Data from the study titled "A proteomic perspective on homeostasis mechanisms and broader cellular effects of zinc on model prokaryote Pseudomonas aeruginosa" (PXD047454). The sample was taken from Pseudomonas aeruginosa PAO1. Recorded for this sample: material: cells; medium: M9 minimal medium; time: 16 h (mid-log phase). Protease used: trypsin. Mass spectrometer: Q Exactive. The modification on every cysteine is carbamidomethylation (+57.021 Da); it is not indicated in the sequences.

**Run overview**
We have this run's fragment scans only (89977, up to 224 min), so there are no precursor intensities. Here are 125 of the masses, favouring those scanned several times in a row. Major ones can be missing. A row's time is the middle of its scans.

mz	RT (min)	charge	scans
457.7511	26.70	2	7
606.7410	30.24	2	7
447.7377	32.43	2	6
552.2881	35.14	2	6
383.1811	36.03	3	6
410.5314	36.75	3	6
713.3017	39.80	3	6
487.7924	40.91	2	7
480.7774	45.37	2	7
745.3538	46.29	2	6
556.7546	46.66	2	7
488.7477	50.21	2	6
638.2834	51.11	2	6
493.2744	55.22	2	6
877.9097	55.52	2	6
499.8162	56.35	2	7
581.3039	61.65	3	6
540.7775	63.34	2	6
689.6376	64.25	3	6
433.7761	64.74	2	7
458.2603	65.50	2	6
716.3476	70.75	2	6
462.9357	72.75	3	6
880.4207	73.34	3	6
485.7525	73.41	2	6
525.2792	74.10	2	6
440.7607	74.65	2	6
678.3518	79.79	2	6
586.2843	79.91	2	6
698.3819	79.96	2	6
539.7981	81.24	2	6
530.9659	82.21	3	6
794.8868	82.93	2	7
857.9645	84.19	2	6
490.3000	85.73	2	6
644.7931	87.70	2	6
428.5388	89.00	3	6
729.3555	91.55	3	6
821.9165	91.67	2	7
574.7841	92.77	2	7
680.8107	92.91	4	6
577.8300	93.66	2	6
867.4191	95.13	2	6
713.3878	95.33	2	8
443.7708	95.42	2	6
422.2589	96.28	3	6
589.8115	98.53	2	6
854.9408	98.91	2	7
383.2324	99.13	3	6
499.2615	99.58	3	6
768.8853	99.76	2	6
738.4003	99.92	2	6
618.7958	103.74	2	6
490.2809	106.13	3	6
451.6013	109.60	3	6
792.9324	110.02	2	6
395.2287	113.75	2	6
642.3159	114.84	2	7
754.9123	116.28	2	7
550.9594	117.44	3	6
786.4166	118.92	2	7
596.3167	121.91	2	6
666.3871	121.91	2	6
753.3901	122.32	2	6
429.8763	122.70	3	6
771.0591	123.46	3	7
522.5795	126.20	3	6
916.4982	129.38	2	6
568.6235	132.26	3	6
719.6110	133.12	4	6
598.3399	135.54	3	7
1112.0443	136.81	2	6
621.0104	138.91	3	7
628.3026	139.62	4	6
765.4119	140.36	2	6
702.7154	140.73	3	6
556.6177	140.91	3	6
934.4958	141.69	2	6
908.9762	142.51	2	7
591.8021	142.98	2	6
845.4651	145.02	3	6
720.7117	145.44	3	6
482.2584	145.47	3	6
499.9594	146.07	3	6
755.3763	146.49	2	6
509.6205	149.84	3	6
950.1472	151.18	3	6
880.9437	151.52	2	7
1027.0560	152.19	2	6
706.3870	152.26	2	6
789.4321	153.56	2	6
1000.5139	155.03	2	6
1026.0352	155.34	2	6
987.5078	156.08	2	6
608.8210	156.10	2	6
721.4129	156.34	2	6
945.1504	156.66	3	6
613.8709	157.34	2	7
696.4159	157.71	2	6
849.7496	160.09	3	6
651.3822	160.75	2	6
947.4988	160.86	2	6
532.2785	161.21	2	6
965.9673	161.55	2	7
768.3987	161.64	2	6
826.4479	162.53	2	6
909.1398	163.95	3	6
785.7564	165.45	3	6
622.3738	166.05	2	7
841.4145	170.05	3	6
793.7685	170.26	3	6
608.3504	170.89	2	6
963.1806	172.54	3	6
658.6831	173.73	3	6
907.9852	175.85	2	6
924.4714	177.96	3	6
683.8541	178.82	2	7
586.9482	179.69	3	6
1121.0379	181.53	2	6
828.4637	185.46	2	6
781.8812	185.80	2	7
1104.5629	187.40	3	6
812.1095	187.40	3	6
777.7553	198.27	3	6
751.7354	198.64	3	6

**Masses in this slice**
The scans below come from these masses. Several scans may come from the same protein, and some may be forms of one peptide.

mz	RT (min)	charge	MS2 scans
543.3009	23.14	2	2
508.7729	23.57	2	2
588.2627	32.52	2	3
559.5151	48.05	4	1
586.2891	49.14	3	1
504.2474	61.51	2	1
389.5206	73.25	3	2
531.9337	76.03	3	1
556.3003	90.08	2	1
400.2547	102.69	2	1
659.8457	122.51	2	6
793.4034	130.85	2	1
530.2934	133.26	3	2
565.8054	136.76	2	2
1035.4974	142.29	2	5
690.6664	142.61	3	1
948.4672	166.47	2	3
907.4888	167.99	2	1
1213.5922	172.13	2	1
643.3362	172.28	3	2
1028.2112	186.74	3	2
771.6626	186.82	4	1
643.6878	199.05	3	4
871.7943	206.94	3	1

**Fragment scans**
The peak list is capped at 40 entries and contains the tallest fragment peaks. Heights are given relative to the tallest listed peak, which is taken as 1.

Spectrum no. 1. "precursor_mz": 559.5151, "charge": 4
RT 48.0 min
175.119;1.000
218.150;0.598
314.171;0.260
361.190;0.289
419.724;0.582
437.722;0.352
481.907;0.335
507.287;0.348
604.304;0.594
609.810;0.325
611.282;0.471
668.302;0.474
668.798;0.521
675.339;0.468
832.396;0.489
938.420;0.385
Peptide call: SRDEEALHPADNPQASEVNR (prob. 90%)
Source protein: HlyC/CorC family transporter (PA3748, Q9HXP6)
Matched peaks:
175.119 → y1
604.304 → y5
675.339 → y6
938.420 → b8
611.282 → b11^2
668.302 → b12^2
314.171 → internal-EAL
668.798 → b12^2 isotope

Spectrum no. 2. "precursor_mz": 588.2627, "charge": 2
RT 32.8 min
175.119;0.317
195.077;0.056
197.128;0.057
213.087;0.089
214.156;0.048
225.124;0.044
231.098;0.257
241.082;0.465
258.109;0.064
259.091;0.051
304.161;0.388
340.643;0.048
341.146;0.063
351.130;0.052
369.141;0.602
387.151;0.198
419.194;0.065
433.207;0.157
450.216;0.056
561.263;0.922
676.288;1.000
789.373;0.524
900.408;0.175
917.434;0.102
Peptide call: EEQLDGAEER (prob. 99%)
Source protein: DUF1993 domain-containing protein (PA0055, Q9I777)
Matched peaks:
175.119 → y1
304.161 → y2
433.207 → y3
561.263 → y5
676.288 → y6
789.373 → y7
917.434 → y8
259.091 → b2
387.151 → b3
900.408 → y8-17
450.216 → y8-18^2
241.082 → b2-18
369.141 → b3-18
231.098 → a2
258.109 → internal-EQ

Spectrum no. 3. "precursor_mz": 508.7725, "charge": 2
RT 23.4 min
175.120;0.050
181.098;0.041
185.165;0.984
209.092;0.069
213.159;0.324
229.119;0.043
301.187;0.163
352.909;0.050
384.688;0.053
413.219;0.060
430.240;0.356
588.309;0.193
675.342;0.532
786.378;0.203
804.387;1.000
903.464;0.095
Peptide call: LVESGTPASR (prob. 99%)
Source protein: Formamidopyrimidine-DNA glycosylase (mutM, Q9L7T2)
Matched peaks:
175.120 → y1
430.240 → y4
588.309 → y6
675.342 → y7
804.387 → y8
903.464 → y9
213.159 → b2
413.219 → y4-17
786.378 → y8-18
185.165 → a2
229.119 → internal-VE

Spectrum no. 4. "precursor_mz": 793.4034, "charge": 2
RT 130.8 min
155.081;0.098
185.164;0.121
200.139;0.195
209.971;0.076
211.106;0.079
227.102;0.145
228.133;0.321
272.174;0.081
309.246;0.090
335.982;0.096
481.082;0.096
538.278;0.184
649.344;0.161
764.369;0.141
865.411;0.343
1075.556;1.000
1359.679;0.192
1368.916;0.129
Peptide call: NLGPEPLTDAFAGQR (prob. 90%)
Source protein: Formamidopyrimidine-DNA glycosylase (mutM, Q9L7T2)
Matched peaks:
649.344 → y6
764.369 → y7
865.411 → y8
1075.556 → y10
538.278 → y10^2
228.133 → b2
211.106 → b2-17
200.139 → a2
155.081 → internal-GP
227.102 → internal-PE

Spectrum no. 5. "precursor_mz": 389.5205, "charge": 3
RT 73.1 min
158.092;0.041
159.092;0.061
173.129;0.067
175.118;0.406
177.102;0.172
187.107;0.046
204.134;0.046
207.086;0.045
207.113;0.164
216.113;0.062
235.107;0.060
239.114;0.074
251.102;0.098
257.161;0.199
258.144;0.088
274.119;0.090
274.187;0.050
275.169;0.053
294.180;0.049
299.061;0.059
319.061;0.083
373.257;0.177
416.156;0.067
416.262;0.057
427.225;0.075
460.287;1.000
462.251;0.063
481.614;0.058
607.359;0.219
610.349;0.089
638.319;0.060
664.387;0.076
Peptide call: no peptide assigned

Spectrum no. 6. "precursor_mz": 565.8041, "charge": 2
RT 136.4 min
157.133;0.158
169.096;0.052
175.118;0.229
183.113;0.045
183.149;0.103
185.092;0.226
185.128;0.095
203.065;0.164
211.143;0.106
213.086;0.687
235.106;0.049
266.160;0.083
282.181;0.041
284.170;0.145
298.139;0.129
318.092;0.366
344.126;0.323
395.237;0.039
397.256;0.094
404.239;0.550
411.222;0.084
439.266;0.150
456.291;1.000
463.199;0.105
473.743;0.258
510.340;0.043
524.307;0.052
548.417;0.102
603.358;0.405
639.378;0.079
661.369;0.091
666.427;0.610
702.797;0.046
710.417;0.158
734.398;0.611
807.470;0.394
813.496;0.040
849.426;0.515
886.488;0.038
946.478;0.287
Peptide call: LAPDMFPLAR (prob. 99%)
Source protein: DUF1993 domain-containing protein (PA0055, Q9I777)
Matched peaks:
175.118 → y1
456.291 → y4
603.358 → y5
734.398 → y6
849.426 → y7
946.478 → y8
473.743 → y8^2
185.128 → b2
282.181 → b3
439.266 → y4-17
157.133 → a2
169.096 → internal-AP
183.149 → internal-PL-28
185.092 → internal-PD-28
211.143 → internal-PL
213.086 → internal-PD
344.126 → internal-PDM

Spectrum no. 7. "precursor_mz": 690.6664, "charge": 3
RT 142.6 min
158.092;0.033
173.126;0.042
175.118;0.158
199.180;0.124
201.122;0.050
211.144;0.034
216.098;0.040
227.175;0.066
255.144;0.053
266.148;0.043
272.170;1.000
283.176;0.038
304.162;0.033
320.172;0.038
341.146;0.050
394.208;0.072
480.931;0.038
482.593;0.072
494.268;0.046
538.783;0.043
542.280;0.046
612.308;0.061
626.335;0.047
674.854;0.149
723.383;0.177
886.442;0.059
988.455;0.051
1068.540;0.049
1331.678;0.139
Peptide call: LLEDAPPAQFFDNPQDPR (prob. 90%)
Source protein: Probable ATP-binding component of ABC transporter (PA5074, Q9HUA9)
Matched peaks:
175.118 → y1
272.170 → y2
612.308 → y5
227.175 → b2
542.280 → b5
158.092 → y1-17
255.144 → y2-17
199.180 → a2
266.148 → internal-APP
341.146 → internal-PQD
394.208 → internal-PPAQ

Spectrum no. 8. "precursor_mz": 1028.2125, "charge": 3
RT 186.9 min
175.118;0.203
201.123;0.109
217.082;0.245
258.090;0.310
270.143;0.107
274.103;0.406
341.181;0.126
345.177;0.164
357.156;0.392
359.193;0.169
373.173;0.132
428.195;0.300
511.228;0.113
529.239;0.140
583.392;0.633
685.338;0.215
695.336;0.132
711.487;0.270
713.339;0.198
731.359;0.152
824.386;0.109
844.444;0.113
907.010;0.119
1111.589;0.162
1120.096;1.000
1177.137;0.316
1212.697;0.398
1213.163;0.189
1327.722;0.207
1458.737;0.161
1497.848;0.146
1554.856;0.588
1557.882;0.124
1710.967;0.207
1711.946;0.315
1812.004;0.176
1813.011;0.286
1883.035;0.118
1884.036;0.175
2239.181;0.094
Peptide call: SEGVSSLALPCVATGVGGLDWSEVKPLVVR (prob. 99%)
Source protein: Macro domain-containing protein (PA1746, Q9I2Z1)
Matched peaks:
175.118 → y1
583.392 → y5
711.487 → y6
1212.697 → y10
1327.722 → y11
1497.848 → y13
1554.856 → y14
1710.967 → y16
1812.004 → y17
1883.035 → y18
2239.181 → y21
1120.096 → y21^2
217.082 → b2
274.103 → b3
373.173 → b4
731.359 → b8
844.444 → b9
1111.589 → y21-17^2
713.339 → b8-18
345.177 → a4
201.123 → internal-SL
258.090 → internal-PC
357.156 → internal-PCV
359.193 → internal-SSLA
428.195 → internal-PCVA
1813.011 → y17 isotope
1884.036 → y18 isotope

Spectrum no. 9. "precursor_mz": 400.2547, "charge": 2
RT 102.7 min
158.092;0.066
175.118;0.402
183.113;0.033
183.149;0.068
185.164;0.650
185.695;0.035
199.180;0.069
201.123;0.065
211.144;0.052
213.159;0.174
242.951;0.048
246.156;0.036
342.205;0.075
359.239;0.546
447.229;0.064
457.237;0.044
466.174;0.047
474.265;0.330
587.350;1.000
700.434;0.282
Peptide call: VLLDLAR (prob. 99%)
Source protein: Ferrochelatase (hemH, Q9HVD7)
Matched peaks:
175.118 → y1
246.156 → y2
359.239 → y3
474.265 → y4
587.350 → y5
700.434 → y6
213.159 → b2
158.092 → y1-17
457.237 → y4-17
342.205 → y6-17^2
185.164 → a2

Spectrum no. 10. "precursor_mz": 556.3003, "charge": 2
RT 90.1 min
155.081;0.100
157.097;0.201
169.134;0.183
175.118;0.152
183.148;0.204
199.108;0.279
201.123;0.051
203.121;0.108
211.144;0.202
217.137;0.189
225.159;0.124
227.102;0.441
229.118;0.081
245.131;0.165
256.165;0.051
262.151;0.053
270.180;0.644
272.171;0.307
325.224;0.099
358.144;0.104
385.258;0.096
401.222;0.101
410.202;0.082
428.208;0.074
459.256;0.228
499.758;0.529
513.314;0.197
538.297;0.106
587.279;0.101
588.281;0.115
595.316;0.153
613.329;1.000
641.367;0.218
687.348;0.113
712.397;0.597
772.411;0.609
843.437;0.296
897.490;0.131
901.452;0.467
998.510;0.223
Peptide call: IPEMQQLPR (prob. 99%)
Source protein: Tol-Pal system protein TolA (tolA, P50600)
Matched peaks:
175.118 → y1
272.171 → y2
385.258 → y3
513.314 → y4
641.367 → y5
772.411 → y6
901.452 → y7
998.510 → y8
499.758 → y8^2
211.144 → b2
183.148 → a2
358.144 → internal-PEM
Probable co-eluting peptide: GVLMVGPPGTGK (2+), giving b2 157.097, b3 270.180, b4 401.222, y5 459.256, y7 613.329, y8 712.397, y9 843.437

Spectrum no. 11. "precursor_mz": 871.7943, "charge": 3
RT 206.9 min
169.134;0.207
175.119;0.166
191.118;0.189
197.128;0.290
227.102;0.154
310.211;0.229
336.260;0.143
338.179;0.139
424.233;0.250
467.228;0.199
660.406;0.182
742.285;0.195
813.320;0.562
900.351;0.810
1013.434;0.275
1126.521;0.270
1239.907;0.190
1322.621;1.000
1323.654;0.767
Peptide call: AFPEPVPVEVLLPVLISACDEYR (prob. 90%)
Source protein: Glutamine amidotransferase type-2 domain-containing protein (PA1307, Q9I437)
Matched peaks:
175.119 → y1
338.179 → y2
467.228 → y3
742.285 → y5
813.320 → y6
900.351 → y7
1013.434 → y8
1126.521 → y9
191.118 → a2
169.134 → internal-PV-28
197.128 → internal-PV
227.102 → internal-PE
310.211 → internal-LPV

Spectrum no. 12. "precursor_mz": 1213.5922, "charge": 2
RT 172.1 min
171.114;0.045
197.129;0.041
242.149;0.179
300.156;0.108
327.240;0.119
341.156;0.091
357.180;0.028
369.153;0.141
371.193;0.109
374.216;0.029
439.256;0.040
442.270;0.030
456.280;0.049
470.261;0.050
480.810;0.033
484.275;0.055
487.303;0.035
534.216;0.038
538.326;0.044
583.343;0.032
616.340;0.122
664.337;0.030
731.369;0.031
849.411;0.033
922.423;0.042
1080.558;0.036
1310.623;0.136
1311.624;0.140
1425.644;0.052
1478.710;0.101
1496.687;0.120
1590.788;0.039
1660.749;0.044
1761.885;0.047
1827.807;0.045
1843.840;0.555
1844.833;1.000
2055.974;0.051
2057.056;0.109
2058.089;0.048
Peptide call: LAGLEVPSYADTETTFDELQAR (prob. 85%) / something else (prob. 15%)
Source protein: DUF1993 domain-containing protein (PA0055, Q9I777)
Matched peaks:
374.216 → y3
487.303 → y4
616.340 → y5
731.369 → y6
1310.623 → y11
1425.644 → y12
1496.687 → y13
1843.840 → y16
922.423 → y16^2
242.149 → b3
484.275 → b5
583.343 → b6
456.280 → a5
300.156 → internal-GLE
371.193 → internal-ELQ
439.256 → internal-LEVP
534.216 → internal-PSYAD
1311.624 → y11 isotope
1844.833 → y16 isotope

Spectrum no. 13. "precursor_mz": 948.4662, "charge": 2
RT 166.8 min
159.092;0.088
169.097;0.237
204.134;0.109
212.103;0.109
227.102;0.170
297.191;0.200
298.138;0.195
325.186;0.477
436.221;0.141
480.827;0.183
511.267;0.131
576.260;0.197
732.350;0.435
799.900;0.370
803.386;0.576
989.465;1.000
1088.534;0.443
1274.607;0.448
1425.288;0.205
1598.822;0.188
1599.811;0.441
Peptide call: APEPGGIWVWAGVDEQGK (prob. 99%)
Source protein: Macro domain-containing protein (PA1746, Q9I2Z1)
Matched peaks:
204.134 → y2
576.260 → y5
732.350 → y7
803.386 → y8
989.465 → y9
1088.534 → y10
1274.607 → y11
799.900 → y15^2
169.097 → b2
298.138 → b3
212.103 → internal-PGG
227.102 → internal-PE
325.186 → internal-PGGI
511.267 → internal-PGGIW
159.092 → imm. W

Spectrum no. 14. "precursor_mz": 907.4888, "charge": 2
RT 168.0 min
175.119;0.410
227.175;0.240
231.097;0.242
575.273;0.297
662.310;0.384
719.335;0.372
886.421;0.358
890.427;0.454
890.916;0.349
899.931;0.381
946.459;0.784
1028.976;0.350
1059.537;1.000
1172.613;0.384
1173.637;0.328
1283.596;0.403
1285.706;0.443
Peptide call: TENALLLLNLGSPDSTR (prob. 99%)
Source protein: Ferrochelatase (hemH, Q9HVD7)
Matched peaks:
175.119 → y1
575.273 → y5
662.310 → y6
719.335 → y7
946.459 → y9
1059.537 → y10
1172.613 → y11
1285.706 → y12
231.097 → b2
227.175 → internal-LL

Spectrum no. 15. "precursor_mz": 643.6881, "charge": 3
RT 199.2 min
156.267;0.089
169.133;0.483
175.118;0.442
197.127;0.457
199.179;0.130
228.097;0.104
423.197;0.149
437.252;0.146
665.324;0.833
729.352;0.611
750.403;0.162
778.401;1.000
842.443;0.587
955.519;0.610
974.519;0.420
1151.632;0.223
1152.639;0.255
Peptide call: HLGDLEIPVILYEVYR (prob. 99%)
Source protein: Macro domain-containing protein (PA1746, Q9I2Z1)
Matched peaks:
175.118 → y1
437.252 → y3
729.352 → y5
842.443 → y6
955.519 → y7
1151.632 → y9
423.197 → b4
665.324 → b6
778.401 → b7
974.519 → b9
169.133 → internal-PV-28
197.127 → internal-PV
1152.639 → y9 isotope

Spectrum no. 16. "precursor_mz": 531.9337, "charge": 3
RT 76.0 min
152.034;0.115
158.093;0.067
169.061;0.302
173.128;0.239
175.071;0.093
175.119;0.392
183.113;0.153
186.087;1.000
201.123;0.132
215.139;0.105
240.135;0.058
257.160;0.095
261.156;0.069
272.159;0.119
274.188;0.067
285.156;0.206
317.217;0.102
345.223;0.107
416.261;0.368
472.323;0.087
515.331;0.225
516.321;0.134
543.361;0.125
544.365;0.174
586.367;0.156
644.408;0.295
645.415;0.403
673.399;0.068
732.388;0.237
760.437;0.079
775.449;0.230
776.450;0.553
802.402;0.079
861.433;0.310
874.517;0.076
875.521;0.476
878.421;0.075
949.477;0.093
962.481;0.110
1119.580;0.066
Peptide call: SSGDKPFDSSAVAAVR (prob. 99%)
Source protein: Tol-Pal system protein TolA (tolA, P50600)
Matched peaks:
175.119 → y1
274.188 → y2
345.223 → y3
416.261 → y4
515.331 → y5
586.367 → y6
673.399 → y7
760.437 → y8
1119.580 → y11
175.071 → b2
158.093 → y1-17
257.160 → y2-17

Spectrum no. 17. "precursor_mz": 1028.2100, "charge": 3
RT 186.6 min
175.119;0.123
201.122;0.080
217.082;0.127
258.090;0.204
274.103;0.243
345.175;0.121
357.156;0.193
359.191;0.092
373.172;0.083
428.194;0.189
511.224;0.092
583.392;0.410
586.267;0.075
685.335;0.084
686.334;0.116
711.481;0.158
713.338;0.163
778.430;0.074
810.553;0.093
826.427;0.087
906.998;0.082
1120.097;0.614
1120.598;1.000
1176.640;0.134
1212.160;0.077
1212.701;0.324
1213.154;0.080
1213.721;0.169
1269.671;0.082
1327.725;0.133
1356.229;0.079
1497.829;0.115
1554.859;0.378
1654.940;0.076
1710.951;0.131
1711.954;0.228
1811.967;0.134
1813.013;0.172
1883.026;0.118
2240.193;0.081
Same precursor as scan 8 and at about the same time. Recurring here: scan 8's y6, y10, y11, y13, y14, y16, y18 and y21^2.
Peptide call: SEGVSSLALPCVATGVGGLDWSEVKPLVVR (prob. 99%)
Source protein: Macro domain-containing protein (PA1746, Q9I2Z1)
Matched peaks:
175.119 → y1
583.392 → y5
711.481 → y6
810.553 → y7
1212.701 → y10
1327.725 → y11
1497.829 → y13
1554.859 → y14
1710.951 → y16
1883.026 → y18
1120.097 → y21^2
1176.640 → y22^2
1212.160 → y23^2
217.082 → b2
274.103 → b3
373.172 → b4
713.338 → b8-18
826.427 → b9-18
345.175 → a4
201.122 → internal-SL
258.090 → internal-PC
357.156 → internal-PCV
359.191 → internal-SSLA
428.194 → internal-PCVA
586.267 → internal-PCVATG
1120.598 → y21^2 isotope
1711.954 → y16 isotope

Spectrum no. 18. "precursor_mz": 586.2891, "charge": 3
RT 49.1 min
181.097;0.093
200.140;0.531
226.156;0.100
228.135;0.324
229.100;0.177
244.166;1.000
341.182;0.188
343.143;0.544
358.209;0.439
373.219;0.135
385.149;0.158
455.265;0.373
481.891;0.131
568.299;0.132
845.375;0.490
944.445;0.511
Peptide call: none found

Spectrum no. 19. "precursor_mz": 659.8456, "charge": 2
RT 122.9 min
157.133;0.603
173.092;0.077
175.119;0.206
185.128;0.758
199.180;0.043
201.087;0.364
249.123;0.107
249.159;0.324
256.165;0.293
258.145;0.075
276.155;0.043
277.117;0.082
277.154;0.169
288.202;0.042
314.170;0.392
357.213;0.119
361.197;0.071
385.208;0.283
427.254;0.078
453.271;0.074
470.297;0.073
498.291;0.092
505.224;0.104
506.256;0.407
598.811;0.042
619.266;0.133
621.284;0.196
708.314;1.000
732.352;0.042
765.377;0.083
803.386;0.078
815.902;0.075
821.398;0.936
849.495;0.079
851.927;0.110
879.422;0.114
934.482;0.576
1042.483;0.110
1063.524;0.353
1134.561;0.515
Peptide call: ALAELLSDTTER (prob. 99%)
Source protein: Tol-Pal system protein TolA (tolA, P50600)
Matched peaks:
175.119 → y1
506.256 → y4
621.284 → y5
708.314 → y6
821.398 → y7
934.482 → y8
1063.524 → y9
1134.561 → y10
185.128 → b2
256.165 → b3
385.208 → b4
498.291 → b5
803.386 → y7-18
157.133 → a2
357.213 → a4
470.297 → a5
173.092 → internal-AE-28
201.087 → internal-AE
314.170 → internal-LAE
427.254 → internal-LAEL

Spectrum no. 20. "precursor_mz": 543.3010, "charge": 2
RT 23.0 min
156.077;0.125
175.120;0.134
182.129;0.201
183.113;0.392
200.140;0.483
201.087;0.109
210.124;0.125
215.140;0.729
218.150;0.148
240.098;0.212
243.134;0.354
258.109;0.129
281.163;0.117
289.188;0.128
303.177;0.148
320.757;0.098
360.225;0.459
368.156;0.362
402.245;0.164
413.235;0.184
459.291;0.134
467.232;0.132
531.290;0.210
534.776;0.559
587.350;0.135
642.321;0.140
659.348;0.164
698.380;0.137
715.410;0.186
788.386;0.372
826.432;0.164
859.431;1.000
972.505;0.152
Peptide call: LEQQQVAAAK (prob. 99%)
Source protein: Tol-Pal system protein TolA (tolA, P50600)
Matched peaks:
218.150 → y2
289.188 → y3
360.225 → y4
459.291 → y5
587.350 → y6
715.410 → y7
972.505 → y9
243.134 → b2
200.140 → y2-18
698.380 → y7-17
826.432 → y8-17
215.140 → a2

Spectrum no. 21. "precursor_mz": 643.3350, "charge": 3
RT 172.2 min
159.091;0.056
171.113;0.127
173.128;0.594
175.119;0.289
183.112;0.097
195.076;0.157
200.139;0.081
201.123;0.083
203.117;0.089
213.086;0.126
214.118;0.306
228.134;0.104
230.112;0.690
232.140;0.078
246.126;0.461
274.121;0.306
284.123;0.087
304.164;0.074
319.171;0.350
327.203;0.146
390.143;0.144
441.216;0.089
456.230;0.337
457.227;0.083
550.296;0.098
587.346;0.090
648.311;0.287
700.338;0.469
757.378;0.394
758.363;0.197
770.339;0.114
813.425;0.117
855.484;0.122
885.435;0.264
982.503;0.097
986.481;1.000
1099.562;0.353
Peptide call: TQCIVNLITQGMLHSGR (prob. 99%)
Source protein: Macro domain-containing protein (PA1746, Q9I2Z1)
Matched peaks:
175.119 → y1
232.140 → y2
319.171 → y3
456.230 → y4
757.378 → y7
885.435 → y8
986.481 → y9
1099.562 → y10
230.112 → b2
390.143 → b3
213.086 → b2-17
200.139 → internal-NL-28
214.118 → internal-VN
228.134 → internal-NL
246.126 → internal-CI-28
274.121 → internal-CI
327.203 → internal-IVN

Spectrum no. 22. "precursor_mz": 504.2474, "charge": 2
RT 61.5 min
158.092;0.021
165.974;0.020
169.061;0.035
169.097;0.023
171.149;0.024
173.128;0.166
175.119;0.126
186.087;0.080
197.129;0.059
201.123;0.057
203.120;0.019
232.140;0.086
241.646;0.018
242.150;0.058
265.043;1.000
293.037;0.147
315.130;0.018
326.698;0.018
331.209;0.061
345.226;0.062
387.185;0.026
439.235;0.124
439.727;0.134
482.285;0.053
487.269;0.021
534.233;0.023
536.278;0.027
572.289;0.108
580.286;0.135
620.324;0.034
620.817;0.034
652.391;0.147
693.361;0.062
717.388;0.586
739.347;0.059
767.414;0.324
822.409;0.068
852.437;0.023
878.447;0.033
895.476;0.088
Peptide call: GQEISFNGR (prob. 90%)
Source protein: DUF1993 domain-containing protein (PA0055, Q9I777)
Matched peaks:
175.119 → y1
232.140 → y2
580.286 → y5
693.361 → y6
822.409 → y7
186.087 → b2
315.130 → b3
169.061 → b2-17
158.092 → a2
Probable co-eluting peptide: IQDGLHIGR (2+), giving b2 242.150, y3 345.226, y4 482.285, y6 652.391, y7 767.414, y8 895.476

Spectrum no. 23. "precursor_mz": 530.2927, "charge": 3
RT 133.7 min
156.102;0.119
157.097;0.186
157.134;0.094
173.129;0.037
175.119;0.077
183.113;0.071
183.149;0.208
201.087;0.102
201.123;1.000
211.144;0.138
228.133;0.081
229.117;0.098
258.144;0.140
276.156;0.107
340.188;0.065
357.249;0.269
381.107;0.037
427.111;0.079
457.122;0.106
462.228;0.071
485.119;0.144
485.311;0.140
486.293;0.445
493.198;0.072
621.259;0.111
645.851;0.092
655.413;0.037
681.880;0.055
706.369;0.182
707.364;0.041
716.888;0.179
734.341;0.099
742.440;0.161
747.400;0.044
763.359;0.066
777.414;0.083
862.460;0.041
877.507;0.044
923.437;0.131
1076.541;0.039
Peptide call: no confident match

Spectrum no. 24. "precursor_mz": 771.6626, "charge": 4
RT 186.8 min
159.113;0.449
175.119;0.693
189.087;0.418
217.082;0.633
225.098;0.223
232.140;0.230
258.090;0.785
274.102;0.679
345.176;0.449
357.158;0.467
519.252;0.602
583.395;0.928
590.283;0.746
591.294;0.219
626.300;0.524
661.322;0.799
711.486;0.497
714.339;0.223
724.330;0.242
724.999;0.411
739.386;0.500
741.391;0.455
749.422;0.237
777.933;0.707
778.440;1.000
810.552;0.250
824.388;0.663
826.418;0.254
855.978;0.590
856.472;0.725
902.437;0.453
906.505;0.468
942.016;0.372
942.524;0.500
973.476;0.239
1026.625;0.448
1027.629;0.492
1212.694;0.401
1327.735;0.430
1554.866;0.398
Peptide call: SEGVSSLALPCVATGVGGLDWSEVKPLVVR with an M+1 precursor (prob. 90%)
Source protein: Macro domain-containing protein (PA1746, Q9I2Z1)
Matched peaks:
175.119 → y1
583.395 → y5
711.486 → y6
810.552 → y7
1026.625 → y9
1212.694 → y10
1327.735 → y11
749.422 → y13^2
1554.866 → y14
777.933 → y14^2
855.978 → y16^2
906.505 → y17^2
942.016 → y18^2
217.082 → b2
274.102 → b3
189.087 → a2
258.090 → internal-PC
357.158 → internal-PCV
778.440 → y14^2 isotope
942.524 → y18^2 isotope
1027.629 → y9 isotope

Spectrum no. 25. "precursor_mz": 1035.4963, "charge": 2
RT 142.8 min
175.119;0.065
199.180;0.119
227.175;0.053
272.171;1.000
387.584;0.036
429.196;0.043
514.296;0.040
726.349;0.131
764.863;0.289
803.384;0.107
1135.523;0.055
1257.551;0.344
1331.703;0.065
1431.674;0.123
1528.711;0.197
The same neutral mass as scan 7, in a different charge state and at about the same time. Shared peaks include scan 7's b2, y1 and y2.
Peptide call: LLEDAPPAQFFDNPQDPR (prob. 90%)
Source protein: Probable ATP-binding component of ABC transporter (PA5074, Q9HUA9)
Matched peaks:
175.119 → y1
272.171 → y2
726.349 → y6
1135.523 → y9
1431.674 → y12
1528.711 → y13
764.863 → y13^2
227.175 → b2
199.180 → a2
429.196 → internal-LEDA

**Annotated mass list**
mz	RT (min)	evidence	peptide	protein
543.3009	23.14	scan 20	LEQQQVAAAK	tolA
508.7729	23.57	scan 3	LVESGTPASR	mutM
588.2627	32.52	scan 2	EEQLDGAEER	DUF1993 domain-containing protein (Q9I777)
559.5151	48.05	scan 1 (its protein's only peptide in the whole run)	SRDEEALHPADNPQASEVNR	HlyC/CorC family transporter (Q9HXP6) (rests on one peptide)
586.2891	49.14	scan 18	not assigned	-
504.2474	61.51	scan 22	GQEISFNGR	DUF1993 domain-containing protein (Q9I777)
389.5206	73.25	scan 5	not assigned	-
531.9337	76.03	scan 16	SSGDKPFDSSAVAAVR	tolA
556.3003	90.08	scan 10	IPEMQQLPR	tolA
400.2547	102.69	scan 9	VLLDLAR	hemH
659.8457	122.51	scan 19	ALAELLSDTTER	tolA
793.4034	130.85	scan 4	NLGPEPLTDAFAGQR	mutM
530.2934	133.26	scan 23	not assigned	-
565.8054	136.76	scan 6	LAPDMFPLAR	DUF1993 domain-containing protein (Q9I777)
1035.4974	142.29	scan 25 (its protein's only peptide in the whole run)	LLEDAPPAQFFDNPQDPR	Probable ATP-binding component of ABC transporter (Q9HUA9) (rests on one peptide)
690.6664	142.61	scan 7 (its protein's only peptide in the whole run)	LLEDAPPAQFFDNPQDPR	Probable ATP-binding component of ABC transporter (Q9HUA9) (rests on one peptide)
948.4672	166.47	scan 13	APEPGGIWVWAGVDEQGK	Macro domain-containing protein (Q9I2Z1)
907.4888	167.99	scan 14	TENALLLLNLGSPDSTR	hemH
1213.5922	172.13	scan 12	LAGLEVPSYADTETTFDELQAR	DUF1993 domain-containing protein (Q9I777)
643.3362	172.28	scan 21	TQCIVNLITQGMLHSGR	Macro domain-containing protein (Q9I2Z1)
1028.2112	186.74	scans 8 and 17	SEGVSSLALPCVATGVGGLDWSEVKPLVVR	Macro domain-containing protein (Q9I2Z1)
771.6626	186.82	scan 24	SEGVSSLALPCVATGVGGLDWSEVKPLVVR with an M+1 precursor	Macro domain-containing protein (Q9I2Z1)
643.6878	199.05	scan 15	HLGDLEIPVILYEVYR	Macro domain-containing protein (Q9I2Z1)
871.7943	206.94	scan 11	AFPEPVPVEVLLPVLISACDEYR	Glutamine amidotransferase type-2 domain-containing protein (Q9I437)

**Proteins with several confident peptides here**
- Scans 2, 6, 12 and 22: 4 peptides of DUF1993 domain-containing protein (PA0055, Q9I777). These scans cover residues 46-55, 71-92, 105-114 and 122-130 of its 168 residues.
- Scans 3 and 4: 2 peptides of Formamidopyrimidine-DNA glycosylase (mutM, Q9L7T2). These scans cover residues 81-90 and 129-143 of its 270 residues.
- Scans 8, 13, 15, 17, 21 and 24: 4 peptides of Macro domain-containing protein (PA1746, Q9I2Z1). These scans cover residues 54-88 and 113-158 of its 168 residues.
- Scans 9 and 14: 2 peptides of Ferrochelatase (hemH, Q9HVD7). These scans cover residues 2-18 and 107-113 of its 340 residues.
- Scans 10, 16, 19 and 20: 4 peptides of Tol-Pal system protein TolA (tolA, P50600). These scans cover residues 101-110, 227-238, 298-313 and 318-326 of its 347 residues.